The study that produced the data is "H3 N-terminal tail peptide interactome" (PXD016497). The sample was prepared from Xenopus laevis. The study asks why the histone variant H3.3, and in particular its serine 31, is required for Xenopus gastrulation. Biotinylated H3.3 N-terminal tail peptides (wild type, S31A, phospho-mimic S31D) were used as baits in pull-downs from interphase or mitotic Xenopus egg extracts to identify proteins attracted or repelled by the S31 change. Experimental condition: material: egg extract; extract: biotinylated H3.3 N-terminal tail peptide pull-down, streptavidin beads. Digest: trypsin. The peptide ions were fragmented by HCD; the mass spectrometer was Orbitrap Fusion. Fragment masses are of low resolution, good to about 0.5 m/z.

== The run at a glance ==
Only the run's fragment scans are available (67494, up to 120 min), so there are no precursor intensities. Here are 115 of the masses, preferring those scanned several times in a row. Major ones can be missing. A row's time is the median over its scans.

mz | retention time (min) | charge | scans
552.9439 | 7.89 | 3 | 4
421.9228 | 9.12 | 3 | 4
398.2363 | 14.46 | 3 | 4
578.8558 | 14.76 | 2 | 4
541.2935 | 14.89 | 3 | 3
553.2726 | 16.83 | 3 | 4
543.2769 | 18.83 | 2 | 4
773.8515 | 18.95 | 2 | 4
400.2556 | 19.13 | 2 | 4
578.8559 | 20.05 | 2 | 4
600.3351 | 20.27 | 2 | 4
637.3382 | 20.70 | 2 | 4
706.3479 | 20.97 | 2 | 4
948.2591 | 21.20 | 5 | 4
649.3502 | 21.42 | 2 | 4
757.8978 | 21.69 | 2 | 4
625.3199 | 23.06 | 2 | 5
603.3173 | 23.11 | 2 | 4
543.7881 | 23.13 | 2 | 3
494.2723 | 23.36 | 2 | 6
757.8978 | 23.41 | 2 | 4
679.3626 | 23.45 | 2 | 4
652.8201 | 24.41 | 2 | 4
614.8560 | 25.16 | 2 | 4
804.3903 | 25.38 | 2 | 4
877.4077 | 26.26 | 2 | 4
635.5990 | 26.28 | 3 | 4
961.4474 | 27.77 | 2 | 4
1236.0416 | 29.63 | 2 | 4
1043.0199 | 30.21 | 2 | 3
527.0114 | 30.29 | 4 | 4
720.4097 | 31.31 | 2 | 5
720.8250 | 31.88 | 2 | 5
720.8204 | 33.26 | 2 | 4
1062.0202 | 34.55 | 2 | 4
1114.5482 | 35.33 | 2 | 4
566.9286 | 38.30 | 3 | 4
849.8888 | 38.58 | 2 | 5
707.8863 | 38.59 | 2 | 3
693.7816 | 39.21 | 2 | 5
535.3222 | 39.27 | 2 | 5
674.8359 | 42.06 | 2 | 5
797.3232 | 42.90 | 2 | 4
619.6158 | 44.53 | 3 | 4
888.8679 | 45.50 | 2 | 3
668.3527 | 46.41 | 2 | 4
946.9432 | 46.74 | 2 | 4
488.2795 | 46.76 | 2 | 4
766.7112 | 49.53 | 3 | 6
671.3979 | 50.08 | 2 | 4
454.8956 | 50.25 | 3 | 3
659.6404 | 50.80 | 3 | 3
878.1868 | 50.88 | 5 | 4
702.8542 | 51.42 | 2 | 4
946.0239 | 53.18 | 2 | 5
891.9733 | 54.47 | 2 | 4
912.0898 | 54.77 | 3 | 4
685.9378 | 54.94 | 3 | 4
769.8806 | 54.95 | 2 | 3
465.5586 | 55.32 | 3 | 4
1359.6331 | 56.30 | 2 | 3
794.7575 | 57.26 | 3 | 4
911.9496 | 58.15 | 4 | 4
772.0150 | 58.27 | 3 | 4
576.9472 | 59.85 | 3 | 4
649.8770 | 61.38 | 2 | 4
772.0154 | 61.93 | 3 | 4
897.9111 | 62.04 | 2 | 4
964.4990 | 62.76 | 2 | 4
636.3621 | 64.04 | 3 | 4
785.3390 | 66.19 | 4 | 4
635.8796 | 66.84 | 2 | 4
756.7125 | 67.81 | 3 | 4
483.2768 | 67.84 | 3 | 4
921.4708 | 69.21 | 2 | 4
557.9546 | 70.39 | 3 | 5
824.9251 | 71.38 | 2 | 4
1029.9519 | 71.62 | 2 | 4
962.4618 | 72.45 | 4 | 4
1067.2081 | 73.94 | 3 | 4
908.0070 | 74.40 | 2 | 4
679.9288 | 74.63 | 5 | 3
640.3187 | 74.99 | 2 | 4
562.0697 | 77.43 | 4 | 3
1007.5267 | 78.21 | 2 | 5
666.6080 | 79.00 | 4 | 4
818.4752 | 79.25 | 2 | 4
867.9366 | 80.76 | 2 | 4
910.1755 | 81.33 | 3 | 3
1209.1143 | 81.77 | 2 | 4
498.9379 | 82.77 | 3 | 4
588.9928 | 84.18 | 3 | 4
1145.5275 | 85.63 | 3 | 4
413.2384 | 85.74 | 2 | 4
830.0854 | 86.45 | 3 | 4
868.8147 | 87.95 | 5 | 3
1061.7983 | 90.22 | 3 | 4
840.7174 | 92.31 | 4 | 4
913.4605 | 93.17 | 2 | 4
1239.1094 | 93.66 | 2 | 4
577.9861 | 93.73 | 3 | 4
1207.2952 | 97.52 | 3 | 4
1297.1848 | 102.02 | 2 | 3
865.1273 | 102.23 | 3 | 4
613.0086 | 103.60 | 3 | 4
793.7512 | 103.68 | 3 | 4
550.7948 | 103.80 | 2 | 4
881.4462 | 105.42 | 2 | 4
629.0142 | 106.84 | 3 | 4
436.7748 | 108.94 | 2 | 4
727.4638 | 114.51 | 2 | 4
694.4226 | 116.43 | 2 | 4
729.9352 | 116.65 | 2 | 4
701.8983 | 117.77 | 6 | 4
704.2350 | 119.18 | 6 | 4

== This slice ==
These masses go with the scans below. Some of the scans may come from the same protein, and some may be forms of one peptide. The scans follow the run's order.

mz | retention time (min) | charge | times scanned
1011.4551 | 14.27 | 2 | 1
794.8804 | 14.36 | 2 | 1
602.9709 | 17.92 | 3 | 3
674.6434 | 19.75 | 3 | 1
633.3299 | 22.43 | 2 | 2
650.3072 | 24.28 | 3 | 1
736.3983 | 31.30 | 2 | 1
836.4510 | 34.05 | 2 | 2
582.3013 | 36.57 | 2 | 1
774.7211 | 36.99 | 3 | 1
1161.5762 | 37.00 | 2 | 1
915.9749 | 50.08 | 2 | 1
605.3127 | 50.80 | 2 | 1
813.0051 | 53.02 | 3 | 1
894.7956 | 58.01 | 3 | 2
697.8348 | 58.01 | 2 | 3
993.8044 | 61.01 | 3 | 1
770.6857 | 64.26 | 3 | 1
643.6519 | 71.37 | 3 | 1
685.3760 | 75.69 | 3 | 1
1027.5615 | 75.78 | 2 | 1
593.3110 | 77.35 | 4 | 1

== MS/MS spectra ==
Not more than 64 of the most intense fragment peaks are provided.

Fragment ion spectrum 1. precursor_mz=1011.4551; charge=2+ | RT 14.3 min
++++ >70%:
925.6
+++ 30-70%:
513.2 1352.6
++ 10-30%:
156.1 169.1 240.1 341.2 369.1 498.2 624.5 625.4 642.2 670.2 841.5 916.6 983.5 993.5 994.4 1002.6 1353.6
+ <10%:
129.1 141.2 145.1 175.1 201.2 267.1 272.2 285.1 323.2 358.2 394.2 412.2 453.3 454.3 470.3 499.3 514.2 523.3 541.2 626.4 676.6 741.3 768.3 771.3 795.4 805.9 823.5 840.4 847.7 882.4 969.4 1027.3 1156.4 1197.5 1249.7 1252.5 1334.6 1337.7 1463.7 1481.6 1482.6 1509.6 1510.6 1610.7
Assignment: TAPAAEEPVEKQEEPMEH 99%
Matched peaks: 925.6 [y16²⁺], 1352.6 [y11], 513.2 [y4], 156.1 [y1], 1353.6 [y11 M+1], 1002.6 [precursor-H2O²⁺], 670.2 [b7], 841.5 [y14²⁺], 642.2 [y5], 916.6 [y16-H2O²⁺], 341.2 [b4], 1481.6 [y12], 1027.3 [y8], 1509.6 [b14], 882.4 [y7-NH3], 394.2 [b5-H2O], 285.1 [y2], 771.3 [y6], 541.2 [b6], 267.1 [y2-H2O], 323.2 [b4-H2O], 1482.6 [y12 M+1], 805.9 [y13²⁺], 412.2 [b5], 741.3 [y12²⁺], 514.2 [y4 M+1], 1463.7 [y12-H2O], 1334.6 [y11-H2O], 145.1 [a2], 1510.6 [b14 M+1], 1156.4 [y9], 1610.7 [y13], 523.3 [b6-H2O]

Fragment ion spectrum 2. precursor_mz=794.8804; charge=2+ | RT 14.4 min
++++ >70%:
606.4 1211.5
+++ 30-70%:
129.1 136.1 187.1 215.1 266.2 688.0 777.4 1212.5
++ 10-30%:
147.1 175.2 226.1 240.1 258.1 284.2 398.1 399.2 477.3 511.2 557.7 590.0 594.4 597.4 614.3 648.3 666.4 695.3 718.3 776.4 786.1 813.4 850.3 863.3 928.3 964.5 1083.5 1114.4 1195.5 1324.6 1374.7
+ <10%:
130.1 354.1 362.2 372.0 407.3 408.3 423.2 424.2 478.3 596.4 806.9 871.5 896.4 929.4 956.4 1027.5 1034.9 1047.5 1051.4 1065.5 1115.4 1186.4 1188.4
Assignment: TLYPSVDAQHDSQK 99%
Matched peaks: 606.4 [y11²⁺], 1211.5 [y11], 136.1 [imm(Y)], 215.1 [b2], 187.1 [a2], 688.0 [y12²⁺], 1212.5 [y11 M+1], 129.1 [y1-H2O], 147.1 [y1], 776.4 [b7], 1114.4 [y10], 928.3 [y8], 786.1 [precursor-H2O²⁺], 813.4 [y7], 614.3 [y5], 258.1 [y2-NH3], 1374.7 [y12], 557.7 [y10²⁺], 477.3 [y4], 362.2 [y3], 1115.4 [y10 M+1], 407.3 [y7²⁺], 929.4 [y8 M+1], 1027.5 [y9]

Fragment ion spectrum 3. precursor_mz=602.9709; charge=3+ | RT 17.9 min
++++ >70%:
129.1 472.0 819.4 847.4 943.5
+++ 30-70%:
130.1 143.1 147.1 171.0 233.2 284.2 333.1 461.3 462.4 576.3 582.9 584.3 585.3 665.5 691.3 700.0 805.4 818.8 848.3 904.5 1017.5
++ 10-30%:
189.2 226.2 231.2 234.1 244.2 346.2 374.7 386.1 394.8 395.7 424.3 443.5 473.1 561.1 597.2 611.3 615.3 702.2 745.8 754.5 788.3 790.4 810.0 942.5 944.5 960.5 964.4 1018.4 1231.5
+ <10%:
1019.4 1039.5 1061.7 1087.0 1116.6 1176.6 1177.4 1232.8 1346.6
Assignment: AVEERDFIGVDDKGTR 99%
Matched peaks: 847.4 [y8 or b7], 143.1 [a2], 818.8 [y14²⁺], 691.3 [y6], 1017.5 [b9], 576.3 [y5], 461.3 [y4], 585.3 [b5], 333.1 [y3], 171.0 [b2], 754.5 [y13²⁺], 1018.4 [b9 M+1], 960.5 [y9 or b8], 424.3 [y8²⁺ or b7²⁺], 810.0 [y14-H2O²⁺], 395.7 [y7²⁺], 597.2 [precursor-H2O³⁺], 231.2 [y4²⁺], 1231.5 [b11], 790.4 [y7], 745.8 [y13-NH3²⁺ or y13-H2O²⁺], 346.2 [y6²⁺], 1116.6 [b10], 1346.6 [b12]

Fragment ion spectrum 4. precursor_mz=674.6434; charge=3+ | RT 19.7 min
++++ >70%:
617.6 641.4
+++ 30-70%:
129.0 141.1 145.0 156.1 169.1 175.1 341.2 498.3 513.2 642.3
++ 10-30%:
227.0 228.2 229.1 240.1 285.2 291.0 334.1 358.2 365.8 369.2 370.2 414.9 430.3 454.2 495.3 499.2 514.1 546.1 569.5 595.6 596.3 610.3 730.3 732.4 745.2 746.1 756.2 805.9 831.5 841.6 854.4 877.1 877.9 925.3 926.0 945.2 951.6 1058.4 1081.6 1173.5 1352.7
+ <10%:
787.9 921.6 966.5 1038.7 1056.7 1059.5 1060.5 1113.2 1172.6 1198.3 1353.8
Same neutral mass as scan 1, in a different charge state, but 5 min later. The peaks in common include that scan's b4, y1, y2, y4, y11, y13²⁺ and y14²⁺.
Assignment: TAPAAEEPVEKQEEPMEH 99%
Matched peaks: 641.4 [y17³⁺], 617.6 [y16³⁺ or b12-H2O²⁺], 156.1 [y1], 145.0 [a2], 498.3 [b10²⁺], 341.2 [b4], 513.2 [y4], 841.6 [y14²⁺], 732.4 [y12-H2O²⁺], 877.1 [y15²⁺], 495.3 [y4-H2O], 285.2 [y2], 805.9 [y13²⁺], 1352.7 [y11], 1353.8 [y11 M+1]

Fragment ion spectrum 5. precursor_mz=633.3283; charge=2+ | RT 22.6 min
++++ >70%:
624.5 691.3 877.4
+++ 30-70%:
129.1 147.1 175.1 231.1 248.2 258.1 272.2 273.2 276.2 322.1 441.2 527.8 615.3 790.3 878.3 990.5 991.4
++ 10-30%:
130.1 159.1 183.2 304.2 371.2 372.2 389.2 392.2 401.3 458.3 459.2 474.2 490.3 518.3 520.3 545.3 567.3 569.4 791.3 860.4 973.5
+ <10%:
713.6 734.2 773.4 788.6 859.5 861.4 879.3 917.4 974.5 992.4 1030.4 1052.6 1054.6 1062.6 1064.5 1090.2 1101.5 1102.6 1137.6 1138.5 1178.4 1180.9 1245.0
Assignment: QFLSVSNSQQK 99%
Matched peaks: 877.4 [y8], 691.3 [y6], 624.5 [precursor-H2O²⁺], 248.2 [a2], 990.5 [y9], 878.3 [y8 M+1], 258.1 [b2-H2O], 276.2 [b2], 790.3 [y7], 129.1 [y1-H2O], 147.1 [y1], 372.2 [b3-NH3], 389.2 [b3], 371.2 [b3-H2O], 791.3 [y7 M+1], 490.3 [y4], 860.4 [y8-NH3], 459.2 [b4-NH3], 569.4 [y10²⁺], 458.3 [b4-H2O], 973.5 [b9-H2O or y9-NH3], 773.4 [y7-NH3], 861.4 [y8-NH3 M+1], 859.5 [y8-H2O], 1137.6 [y10], 1138.5 [y10 M+1], 1101.5 [b10-H2O]

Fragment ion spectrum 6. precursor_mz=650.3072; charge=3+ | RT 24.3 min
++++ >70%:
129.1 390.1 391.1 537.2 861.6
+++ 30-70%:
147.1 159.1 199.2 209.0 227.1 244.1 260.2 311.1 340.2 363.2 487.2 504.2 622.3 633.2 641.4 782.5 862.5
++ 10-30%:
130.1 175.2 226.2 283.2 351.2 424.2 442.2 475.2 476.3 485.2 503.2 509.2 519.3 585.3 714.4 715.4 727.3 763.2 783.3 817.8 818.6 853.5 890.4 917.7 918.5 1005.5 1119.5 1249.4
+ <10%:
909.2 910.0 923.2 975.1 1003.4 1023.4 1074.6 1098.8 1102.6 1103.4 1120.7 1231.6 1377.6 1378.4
Assignment: ILSAWEENDKEQSEGGR picked at isotope +1 99%
Matched peaks: 861.6 [y15²⁺], 227.1 [b2], 199.2 [a2], 633.2 [y6], 159.1 [imm(W)], 209.0 [b2-H2O], 782.5 [y13²⁺], 175.2 [y1], 503.2 [y9²⁺], 585.3 [b10-NH3²⁺ or b10-H2O²⁺], 817.8 [y14²⁺], 1005.5 [y9], 890.4 [y8], 917.7 [y16²⁺], 1119.5 [y10], 1120.7 [y10 M+1], 1102.6 [y10-NH3], 1231.6 [y11-NH3], 1377.6 [y12], 1103.4 [y10-NH3 M+1]

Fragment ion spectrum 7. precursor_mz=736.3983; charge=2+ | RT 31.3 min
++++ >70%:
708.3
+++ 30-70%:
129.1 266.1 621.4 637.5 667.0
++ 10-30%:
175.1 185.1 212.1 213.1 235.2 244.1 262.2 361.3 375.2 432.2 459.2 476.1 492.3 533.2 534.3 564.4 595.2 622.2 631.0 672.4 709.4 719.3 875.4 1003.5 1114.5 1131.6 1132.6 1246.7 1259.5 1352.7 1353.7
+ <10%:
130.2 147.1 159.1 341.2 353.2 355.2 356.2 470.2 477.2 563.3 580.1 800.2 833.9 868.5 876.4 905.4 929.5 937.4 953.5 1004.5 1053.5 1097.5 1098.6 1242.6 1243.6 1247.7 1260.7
Assignment: LVQQQNDITGLSR 99%
Matched peaks: 621.4 [y11-H2O²⁺], 185.1 [a2], 533.2 [y5], 1003.5 [y9], 875.4 [y8], 175.1 [y1], 262.2 [y2], 1131.6 [y10], 432.2 [y4], 213.1 [b2], 375.2 [y3], 1259.5 [y11], 1114.5 [y10-NH3], 244.1 [y2-H2O], 1097.5 [b10], 1004.5 [y9 M+1], 1260.7 [y11 M+1], 876.4 [y8 M+1], 341.2 [b3], 1098.6 [b10 M+1], 1242.6 [y11-NH3]

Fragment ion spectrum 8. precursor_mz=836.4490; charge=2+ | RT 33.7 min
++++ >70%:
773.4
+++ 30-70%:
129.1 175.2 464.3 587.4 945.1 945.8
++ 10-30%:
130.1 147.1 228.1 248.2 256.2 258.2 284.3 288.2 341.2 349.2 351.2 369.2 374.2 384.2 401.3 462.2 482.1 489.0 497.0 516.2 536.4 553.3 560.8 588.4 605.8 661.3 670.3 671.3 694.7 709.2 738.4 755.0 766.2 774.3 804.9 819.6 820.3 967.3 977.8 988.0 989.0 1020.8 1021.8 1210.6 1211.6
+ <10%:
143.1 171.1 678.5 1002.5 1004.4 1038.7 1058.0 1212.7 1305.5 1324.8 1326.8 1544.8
Assignment: GLRETLPAEQDLTTK 90%
Matched peaks: 129.1 [y1-H2O], 248.2 [y2], 349.2 [y3], 670.3 [b6], 462.2 [y4], 384.2 [b7²⁺], 967.3 [b9], 1210.6 [b11], 605.8 [b11²⁺], 147.1 [y1], 143.1 [a2], 1002.5 [y9], 171.1 [b2], 1305.5 [b12-H2O]

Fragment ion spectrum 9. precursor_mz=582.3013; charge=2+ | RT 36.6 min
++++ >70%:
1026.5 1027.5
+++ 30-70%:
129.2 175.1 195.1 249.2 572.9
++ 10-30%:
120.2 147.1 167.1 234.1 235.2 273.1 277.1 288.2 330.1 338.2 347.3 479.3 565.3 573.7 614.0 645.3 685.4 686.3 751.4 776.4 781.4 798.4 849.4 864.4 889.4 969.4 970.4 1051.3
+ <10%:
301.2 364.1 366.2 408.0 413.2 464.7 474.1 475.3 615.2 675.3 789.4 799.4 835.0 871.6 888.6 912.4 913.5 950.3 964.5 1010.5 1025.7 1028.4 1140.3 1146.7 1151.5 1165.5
Assignment: HGGNLFSLYR 99%
Matched peaks: 1026.5 [y9], 195.1 [b2], 572.9 [precursor-H2O²⁺], 175.1 [y1], 969.4 [y8], 685.4 [y5], 234.1 [b3-H2O], 167.1 [a2], 338.2 [y2], 120.2 [imm(F)], 781.4 [y6-NH3], 798.4 [y6], 479.3 [b5], 686.3 [y5 M+1], 366.2 [b4], 912.4 [y7]

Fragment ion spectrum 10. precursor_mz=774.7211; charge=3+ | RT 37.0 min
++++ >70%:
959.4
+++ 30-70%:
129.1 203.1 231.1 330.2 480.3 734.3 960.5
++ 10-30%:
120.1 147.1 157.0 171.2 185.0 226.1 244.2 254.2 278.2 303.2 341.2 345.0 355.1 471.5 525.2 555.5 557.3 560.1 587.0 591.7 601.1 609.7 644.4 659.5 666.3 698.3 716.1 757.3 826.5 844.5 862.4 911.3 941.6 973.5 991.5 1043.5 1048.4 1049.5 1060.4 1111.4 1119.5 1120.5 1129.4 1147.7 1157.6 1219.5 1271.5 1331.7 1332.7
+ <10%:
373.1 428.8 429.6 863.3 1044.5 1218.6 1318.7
Assignment: SLKEEGISFPSSTPQSTSNTPK 99%
Matched peaks: 959.4 [y9], 480.3 [y9²⁺], 960.5 [y9 M+1], 734.3 [y7], 129.1 [y1-H2O], 244.2 [y2], 1331.7 [y13], 666.3 [y13²⁺], 844.5 [b8], 991.5 [b9], 757.3 [b7], 826.5 [b8-H2O], 1332.7 [y13 M+1], 862.4 [y8], 1147.7 [y11], 973.5 [b9-H2O], 120.1 [imm(F)], 147.1 [y1], 1157.6 [b11-H2O], 1043.5 [y10-NH3], 644.4 [b6], 1060.4 [y10], 345.0 [y3], 1044.5 [y10-NH3 M+1], 863.3 [y8 M+1]

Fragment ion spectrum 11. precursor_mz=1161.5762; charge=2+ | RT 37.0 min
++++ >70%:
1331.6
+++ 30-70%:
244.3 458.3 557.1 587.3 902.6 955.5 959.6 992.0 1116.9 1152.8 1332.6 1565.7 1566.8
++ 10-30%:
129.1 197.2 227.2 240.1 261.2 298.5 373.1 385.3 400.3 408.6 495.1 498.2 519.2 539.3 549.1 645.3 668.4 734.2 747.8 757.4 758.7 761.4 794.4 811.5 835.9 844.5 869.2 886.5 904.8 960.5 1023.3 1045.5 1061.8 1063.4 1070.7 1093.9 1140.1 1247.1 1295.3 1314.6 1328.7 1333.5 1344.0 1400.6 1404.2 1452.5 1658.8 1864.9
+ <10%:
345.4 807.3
The same neutral mass as scan 10, in a different charge state and at about the same time. Shared peaks include scan 10's b7, b8, y2, y7, y9 and y13.
Assignment: SLKEEGISFPSSTPQSTSNTPK 90%
Matched peaks: 1331.6 [y13], 1332.6 [y13 M+1], 959.6 [y9], 1565.7 [y15], 1152.8 [precursor-H2O²⁺], 1566.8 [y15 M+1], 244.3 [y2], 587.3 [b5], 458.3 [b4], 129.1 [y1-H2O], 960.5 [y9 M+1], 757.4 [b7], 1070.7 [b10-H2O], 1061.8 [y20²⁺], 734.2 [y7], 844.5 [b8], 1864.9 [y18], 227.2 [y2-NH3], 1658.8 [b16-NH3], 1314.6 [y13-NH3]

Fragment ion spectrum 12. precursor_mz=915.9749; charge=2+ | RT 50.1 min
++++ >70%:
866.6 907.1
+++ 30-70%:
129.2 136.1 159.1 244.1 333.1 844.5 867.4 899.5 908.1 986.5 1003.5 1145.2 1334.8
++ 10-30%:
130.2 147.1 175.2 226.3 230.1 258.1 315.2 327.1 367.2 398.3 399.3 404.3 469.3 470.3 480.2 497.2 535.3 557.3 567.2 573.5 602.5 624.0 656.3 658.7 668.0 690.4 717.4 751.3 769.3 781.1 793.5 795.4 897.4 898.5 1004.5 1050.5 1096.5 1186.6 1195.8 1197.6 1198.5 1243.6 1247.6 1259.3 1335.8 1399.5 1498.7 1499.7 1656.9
Assignment: VPSNVHTVESLTYAWK 99%
Matched peaks: 866.6 [y15²⁺], 907.1 [precursor-H2O²⁺], 129.2 [y1-H2O], 333.1 [y2], 1334.8 [y11], 159.1 [imm(W)], 136.1 [imm(Y)], 398.3 [b4], 1335.8 [y11 M+1], 469.3 [a5], 1498.7 [b14], 668.0 [y11²⁺], 147.1 [y1], 1499.7 [b14 M+1], 567.2 [y4], 404.3 [y3], 1197.6 [y10], 717.4 [b7-H2O or y12²⁺], 480.2 [b5-NH3], 497.2 [b5], 315.2 [y2-H2O], 1656.9 [a15], 1096.5 [y9], 1050.5 [b10], 1247.6 [b12-NH3]

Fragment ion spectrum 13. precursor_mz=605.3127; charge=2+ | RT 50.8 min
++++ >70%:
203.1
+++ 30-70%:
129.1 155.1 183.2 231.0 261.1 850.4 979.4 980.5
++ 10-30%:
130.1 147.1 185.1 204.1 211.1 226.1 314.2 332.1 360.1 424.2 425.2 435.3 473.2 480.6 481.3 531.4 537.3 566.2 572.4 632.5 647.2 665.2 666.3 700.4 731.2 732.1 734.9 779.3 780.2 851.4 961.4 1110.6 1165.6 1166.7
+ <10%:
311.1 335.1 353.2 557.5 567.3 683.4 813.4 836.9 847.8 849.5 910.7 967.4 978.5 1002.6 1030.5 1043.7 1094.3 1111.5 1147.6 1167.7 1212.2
Assignment: VMEALELYNK 99%
Matched peaks: 203.1 [a2], 979.4 [y8], 129.1 [y1-H2O], 231.0 [b2], 261.1 [y2], 850.4 [y7], 980.5 [y8 M+1], 779.3 [y6], 666.3 [y5], 424.2 [y3], 147.1 [y1], 537.3 [y4], 851.4 [y7 M+1], 332.1 [a3], 780.2 [y6 M+1], 961.4 [y8-H2O], 360.1 [b3], 1110.6 [y9], 1111.5 [y9 M+1]

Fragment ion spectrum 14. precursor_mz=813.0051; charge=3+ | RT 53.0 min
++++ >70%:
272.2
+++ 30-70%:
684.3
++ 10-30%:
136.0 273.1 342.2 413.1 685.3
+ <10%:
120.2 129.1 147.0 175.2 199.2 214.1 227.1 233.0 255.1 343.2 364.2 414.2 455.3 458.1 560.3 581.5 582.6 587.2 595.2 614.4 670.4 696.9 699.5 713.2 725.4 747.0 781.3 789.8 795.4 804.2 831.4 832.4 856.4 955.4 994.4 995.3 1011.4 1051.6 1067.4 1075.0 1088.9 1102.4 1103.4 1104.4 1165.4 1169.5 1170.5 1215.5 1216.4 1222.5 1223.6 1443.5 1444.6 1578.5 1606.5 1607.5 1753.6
Assignment: unknown

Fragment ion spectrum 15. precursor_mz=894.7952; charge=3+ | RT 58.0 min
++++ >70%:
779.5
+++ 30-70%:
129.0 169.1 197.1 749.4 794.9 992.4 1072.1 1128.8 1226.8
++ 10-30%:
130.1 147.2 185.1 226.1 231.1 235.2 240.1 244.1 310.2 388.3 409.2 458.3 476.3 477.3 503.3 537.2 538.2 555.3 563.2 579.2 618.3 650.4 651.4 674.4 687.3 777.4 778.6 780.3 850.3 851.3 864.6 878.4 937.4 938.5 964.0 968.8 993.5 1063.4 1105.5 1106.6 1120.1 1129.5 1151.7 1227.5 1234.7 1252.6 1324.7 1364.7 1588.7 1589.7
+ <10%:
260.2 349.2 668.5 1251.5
Assignment: ETPVISEKPLPQEELNTTLSAEEK 99%
Matched peaks: 1128.8 [y20²⁺], 1072.1 [y19²⁺], 129.0 [y1-H2O], 794.9 [y14²⁺], 992.4 [y9], 1226.8 [y22²⁺], 777.4 [y7], 563.2 [y5], 1105.5 [y10], 878.4 [y8], 409.2 [b4-H2O], 231.1 [b2], 993.5 [y9 M+1], 1588.7 [y14], 147.2 [y1], 1589.7 [y14 M+1], 1234.7 [y11], 964.0 [y17²⁺], 1106.6 [y10 M+1], 476.3 [y4]

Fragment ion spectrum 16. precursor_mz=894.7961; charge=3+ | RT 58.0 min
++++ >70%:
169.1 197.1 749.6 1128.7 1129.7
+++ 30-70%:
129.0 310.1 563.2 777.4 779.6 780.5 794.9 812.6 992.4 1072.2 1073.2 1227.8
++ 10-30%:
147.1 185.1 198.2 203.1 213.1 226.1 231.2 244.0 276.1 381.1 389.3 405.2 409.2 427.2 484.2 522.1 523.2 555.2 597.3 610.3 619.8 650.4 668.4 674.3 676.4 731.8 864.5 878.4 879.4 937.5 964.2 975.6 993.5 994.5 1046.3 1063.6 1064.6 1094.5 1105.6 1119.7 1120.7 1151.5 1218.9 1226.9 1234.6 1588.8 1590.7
The same precursor as scan 15 and at about the same time. The peaks in common include that scan's y10, y11, y14, y14²⁺, y17²⁺, y19²⁺, y20²⁺ and y22²⁺.
Assignment: ETPVISEKPLPQEELNTTLSAEEK 99%
Matched peaks: 1128.7 [y20²⁺], 1072.2 [y19²⁺], 992.4 [y9], 794.9 [y14²⁺], 563.2 [y5], 129.0 [y1-H2O], 310.1 [b3-H2O], 777.4 [y7], 878.4 [y8], 1588.8 [y14], 1119.7 [y20-H2O²⁺], 993.5 [y9 M+1], 1105.6 [y10], 409.2 [b4-H2O], 276.1 [y2], 964.2 [y17²⁺], 213.1 [b2-H2O], 203.1 [a2 or y3²⁺], 147.1 [y1], 1226.9 [y22²⁺], 1234.6 [y11], 676.4 [y6], 405.2 [y3], 1094.5 [b10], 389.3 [y7²⁺], 427.2 [b4]

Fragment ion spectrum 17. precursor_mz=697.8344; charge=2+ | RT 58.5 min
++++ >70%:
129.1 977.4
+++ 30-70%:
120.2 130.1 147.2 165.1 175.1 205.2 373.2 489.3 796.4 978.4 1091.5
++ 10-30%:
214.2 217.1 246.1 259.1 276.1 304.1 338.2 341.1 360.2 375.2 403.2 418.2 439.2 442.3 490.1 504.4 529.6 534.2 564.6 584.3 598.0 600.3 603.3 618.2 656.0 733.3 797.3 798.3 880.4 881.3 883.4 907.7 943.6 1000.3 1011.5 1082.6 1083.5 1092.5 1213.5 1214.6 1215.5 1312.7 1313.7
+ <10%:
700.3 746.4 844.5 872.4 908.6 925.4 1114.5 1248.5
Assignment: FGVNPFDQDVEK 99%
Matched peaks: 977.4 [y8], 129.1 [y1-H2O], 978.4 [y8 M+1], 205.2 [b2], 147.2 [y1], 489.3 [y8²⁺], 1091.5 [y9], 304.1 [b3], 276.1 [y2 or a3], 1092.5 [y9 M+1], 733.3 [y6], 259.1 [y2-NH3], 618.2 [y5], 418.2 [b4], 880.4 [y7], 600.3 [y5-H2O], 881.3 [y7 M+1], 375.2 [y3], 1248.5 [b11]

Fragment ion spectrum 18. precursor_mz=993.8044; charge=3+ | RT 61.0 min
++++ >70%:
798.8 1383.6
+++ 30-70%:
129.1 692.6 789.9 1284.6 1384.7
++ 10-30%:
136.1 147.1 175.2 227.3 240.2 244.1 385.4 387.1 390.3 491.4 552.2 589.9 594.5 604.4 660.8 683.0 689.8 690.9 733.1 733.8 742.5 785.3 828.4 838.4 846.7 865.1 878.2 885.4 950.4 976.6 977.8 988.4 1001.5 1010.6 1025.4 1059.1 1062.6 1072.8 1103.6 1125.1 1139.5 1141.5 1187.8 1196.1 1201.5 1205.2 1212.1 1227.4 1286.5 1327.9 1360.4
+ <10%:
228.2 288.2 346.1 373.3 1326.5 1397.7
Assignment: KEEQEEHN(deam)GGKESLPGDIYSFITQDK 80% / KEEQEEHNGGKESLPGDIYSFITQDK picked at isotope +1 5% / anything else 15%
Either deamidation, or the instrument picked a heavier isotope.
Matched peaks, assuming the first: 798.8 [b14²⁺], 1383.6 [y12], 1384.7 [y12 M+1], 129.1 [y1-H2O], 692.6 [y12²⁺], 789.9 [b14-H2O²⁺], 742.5 [b13²⁺], 1001.5 [y8], 1286.5 [y11 or b23-H2O²⁺], 244.1 [y2-H2O], 838.4 [y7], 491.4 [y4], 604.4 [y5], 1062.6 [b19-H2O²⁺], 136.1 [imm(Y)], 865.1 [y23³⁺], 147.1 [y1], 1025.4 [b8], 240.2 [b2-H2O], 390.3 [y3], 1139.5 [b10], 387.1 [b3 or b6²⁺]

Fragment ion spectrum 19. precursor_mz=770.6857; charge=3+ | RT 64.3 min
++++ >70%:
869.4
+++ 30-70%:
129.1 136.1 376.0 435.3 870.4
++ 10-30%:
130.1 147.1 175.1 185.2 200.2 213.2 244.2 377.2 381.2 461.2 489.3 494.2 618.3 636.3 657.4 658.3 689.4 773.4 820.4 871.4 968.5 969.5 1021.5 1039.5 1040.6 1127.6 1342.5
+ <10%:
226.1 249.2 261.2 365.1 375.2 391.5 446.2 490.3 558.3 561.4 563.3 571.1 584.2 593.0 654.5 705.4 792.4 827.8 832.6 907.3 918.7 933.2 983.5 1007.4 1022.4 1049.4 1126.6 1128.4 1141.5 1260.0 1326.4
Assignment: AMKDNEMSNYSAVPDYIFSK 99%
Matched peaks: 869.4 [y7], 870.4 [y7 M+1], 136.1 [imm(Y)], 129.1 [y1-H2O], 435.3 [y7²⁺], 381.2 [y3], 657.4 [y5], 689.4 [b6], 147.1 [y1], 820.4 [b7], 636.3 [b11²⁺], 968.5 [y8], 1021.5 [b9], 494.2 [y4], 185.2 [b2-H2O], 658.3 [y5 M+1], 175.1 [a2], 1039.5 [y9], 1342.5 [b12], 1126.6 [y10], 593.0 [b10²⁺], 792.4 [a7], 933.2 [y16²⁺], 446.2 [b4], 827.8 [b15²⁺], 907.3 [b8]

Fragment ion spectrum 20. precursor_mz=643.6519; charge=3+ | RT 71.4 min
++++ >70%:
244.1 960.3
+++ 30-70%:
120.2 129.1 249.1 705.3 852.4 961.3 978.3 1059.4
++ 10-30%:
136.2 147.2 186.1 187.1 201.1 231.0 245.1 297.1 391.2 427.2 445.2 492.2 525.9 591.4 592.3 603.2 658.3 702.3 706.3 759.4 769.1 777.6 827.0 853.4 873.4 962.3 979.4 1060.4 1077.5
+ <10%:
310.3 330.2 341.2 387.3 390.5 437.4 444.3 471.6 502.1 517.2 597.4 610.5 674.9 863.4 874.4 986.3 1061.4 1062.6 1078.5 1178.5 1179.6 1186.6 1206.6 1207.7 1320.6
Assignment: EFVTRDDDVFNVTFPK 99%
Matched peaks: 960.3 [b8-H2O], 244.1 [y2], 961.3 [b8-H2O M+1], 120.2 [imm(F)], 249.1 [a2], 978.3 [b8], 705.3 [y6], 129.1 [y1-H2O], 1059.4 [b9-H2O], 852.4 [y7], 492.2 [y4], 591.4 [y10²⁺ or y5], 827.0 [y14²⁺], 391.2 [y3], 1077.5 [b9], 979.4 [b8 M+1], 147.2 [y1], 853.4 [y7 M+1], 706.3 [y6 M+1], 777.6 [y13²⁺], 863.4 [b7], 1320.6 [b11-H2O], 1078.5 [b9 M+1], 1206.6 [b10-H2O]

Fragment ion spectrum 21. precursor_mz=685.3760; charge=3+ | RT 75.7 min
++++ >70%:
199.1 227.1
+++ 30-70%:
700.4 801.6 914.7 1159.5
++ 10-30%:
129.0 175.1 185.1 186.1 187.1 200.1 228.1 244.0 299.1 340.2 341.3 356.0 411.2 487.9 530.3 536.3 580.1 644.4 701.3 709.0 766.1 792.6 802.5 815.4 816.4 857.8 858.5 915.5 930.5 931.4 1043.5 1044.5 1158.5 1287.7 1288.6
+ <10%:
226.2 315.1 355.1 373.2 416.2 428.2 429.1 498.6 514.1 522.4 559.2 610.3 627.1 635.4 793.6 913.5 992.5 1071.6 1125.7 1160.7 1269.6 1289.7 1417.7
Assignment: LLLLANEEDLDDGLNLKR 99%
Matched peaks: 199.1 [a2], 227.1 [b2], 801.6 [y14²⁺], 914.7 [y16²⁺], 700.4 [y6], 766.1 [y13²⁺], 930.5 [y8], 815.4 [y7], 1158.5 [y10], 340.2 [b3], 931.4 [y8 M+1], 1287.7 [y11], 175.1 [y1], 1288.6 [y11 M+1], 857.8 [y15²⁺], 701.3 [y6 M+1], 709.0 [y12²⁺], 1043.5 [y9], 530.3 [y4], 644.4 [y11²⁺], 580.1 [y10²⁺], 522.4 [y9²⁺], 416.2 [y3], 913.5 [y8-NH3], 635.4 [y11-H2O²⁺], 1269.6 [y11-H2O]

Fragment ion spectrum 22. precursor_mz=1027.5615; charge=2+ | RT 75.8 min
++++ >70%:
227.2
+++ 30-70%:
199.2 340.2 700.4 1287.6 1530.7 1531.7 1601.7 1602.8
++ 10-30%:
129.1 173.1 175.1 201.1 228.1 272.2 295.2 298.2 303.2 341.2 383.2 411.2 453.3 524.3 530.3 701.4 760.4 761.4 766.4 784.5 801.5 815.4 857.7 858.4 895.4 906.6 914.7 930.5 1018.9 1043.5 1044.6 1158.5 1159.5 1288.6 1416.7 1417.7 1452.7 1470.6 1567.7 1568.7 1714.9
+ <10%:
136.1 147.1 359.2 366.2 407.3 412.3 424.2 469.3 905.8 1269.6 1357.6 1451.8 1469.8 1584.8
The same neutral mass as scan 21, at another charge and at about the same time. Shared peaks include that scan's y6, y7, y8, y9, y10, y11, y14²⁺ and y16²⁺.
Assignment: LLLLANEEDLDDGLNLKR 99%
Matched peaks: 227.2 [b2], 340.2 [b3], 1530.7 [y13], 1601.7 [y14], 700.4 [y6], 1287.6 [y11], 199.2 [a2], 1602.8 [y14 M+1], 1531.7 [y13 M+1], 1158.5 [y10], 930.5 [y8], 815.4 [y7], 1043.5 [y9], 1288.6 [y11 M+1], 175.1 [y1], 914.7 [y16²⁺], 858.4 [y15²⁺], 801.5 [y14²⁺], 1159.5 [y10 M+1], 1416.7 [y12], 1044.6 [y9 M+1], 453.3 [b4], 1417.7 [y12 M+1], 701.4 [y6 M+1], 524.3 [b5], 1714.9 [y15], 530.3 [y4], 303.2 [y2], 1269.6 [y11-H2O], 1584.8 [y14-NH3]

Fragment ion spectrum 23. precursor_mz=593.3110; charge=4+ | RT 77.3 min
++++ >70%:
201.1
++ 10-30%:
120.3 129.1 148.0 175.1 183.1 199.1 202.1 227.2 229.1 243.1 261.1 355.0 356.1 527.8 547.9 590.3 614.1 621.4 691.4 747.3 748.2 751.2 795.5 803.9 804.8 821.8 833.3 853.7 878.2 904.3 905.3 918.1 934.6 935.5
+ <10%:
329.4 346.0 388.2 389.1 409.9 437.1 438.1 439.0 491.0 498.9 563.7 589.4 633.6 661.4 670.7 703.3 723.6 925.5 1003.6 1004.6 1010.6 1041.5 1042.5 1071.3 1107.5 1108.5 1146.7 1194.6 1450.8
Assignment: not identified

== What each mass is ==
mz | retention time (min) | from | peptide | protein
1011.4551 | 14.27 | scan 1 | TAPAAEEPVEKQEEPMEH | psma1.L
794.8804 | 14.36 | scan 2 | TLYPSVDAQHDSQK | stam2.L
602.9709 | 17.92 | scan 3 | AVEERDFIGVDDKGTR | eif2b3.L
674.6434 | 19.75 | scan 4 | TAPAAEEPVEKQEEPMEH | psma1.L
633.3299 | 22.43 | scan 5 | QFLSVSNSQQK | eif2b3.L
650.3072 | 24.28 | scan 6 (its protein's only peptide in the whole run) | ILSAWEENDKEQSEGGR picked at isotope +1 | ppp6r1.L (rests on one peptide)
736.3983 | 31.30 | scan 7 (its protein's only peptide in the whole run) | LVQQQNDITGLSR | trim33 (rests on one peptide)
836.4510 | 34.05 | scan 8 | GLRETLPAEQDLTTK | psma1.L
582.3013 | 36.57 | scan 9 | HGGNLFSLYR | cgl.2.S
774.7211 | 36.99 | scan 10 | SLKEEGISFPSSTPQSTSNTPK | stam2.L
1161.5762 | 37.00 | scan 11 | SLKEEGISFPSSTPQSTSNTPK | stam2.L
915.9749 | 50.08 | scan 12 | VPSNVHTVESLTYAWK | Sulfotransferase (Q6INL4)
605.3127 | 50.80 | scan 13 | VMEALELYNK | stam2.L
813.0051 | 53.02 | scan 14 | no label | -
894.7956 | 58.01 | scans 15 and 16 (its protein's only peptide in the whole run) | ETPVISEKPLPQEELNTTLSAEEK | ppp6r1.L (rests on one peptide)
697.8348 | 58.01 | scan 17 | FGVNPFDQDVEK | stam2.L
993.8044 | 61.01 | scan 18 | KEEQEEHN(deam)GGKESLPGDIYSFITQDK (uncertain) | eif2b3.L
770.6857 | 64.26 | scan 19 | AMKDNEMSNYSAVPDYIFSK | Sulfotransferase (Q6INL4)
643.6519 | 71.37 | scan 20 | EFVTRDDDVFNVTFPK | Sulfotransferase (Q6INL4)
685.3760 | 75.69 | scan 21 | LLLLANEEDLDDGLNLKR | eif2b3.L
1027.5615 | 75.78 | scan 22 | LLLLANEEDLDDGLNLKR | eif2b3.L
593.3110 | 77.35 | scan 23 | no label | -

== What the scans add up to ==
- Scans 1, 4 and 8: 2 peptides of Proteasome subunit alpha type (psma1.L, Q58E21). These scans cover residues 194-208 and 244-261 of its 261 residues.
- Scans 2, 10, 11, 13 and 17: 4 peptides of Signal transducing adapter molecule 2 (stam2.L, A0A1L8EVW6). These scans cover residues 4-15, 134-155, 189-202 and 353-362 of its 524 residues.
- Scans 3, 5, 18, 21 and 22: 4 peptides of Translation initiation factor eIF2B subunit gamma (eif2b3.L, A0A8J1MVN3). These scans cover residues 160-193 and 245-281 of its 462 residues.
- Scans 6, 15 and 16: 2 peptides of Protein phosphatase 6 regulatory subunit 1 L homeolog isoform X1 (ppp6r1.L, A0A8J1L5T2). These scans cover residues 445-461 and 757-780 of its 883 residues.
- Scans 12, 19 and 20: 3 peptides of Sulfotransferase (LOC432283, Q6INL4). These scans cover residues 40-71 and 249-268 of its 310 residues.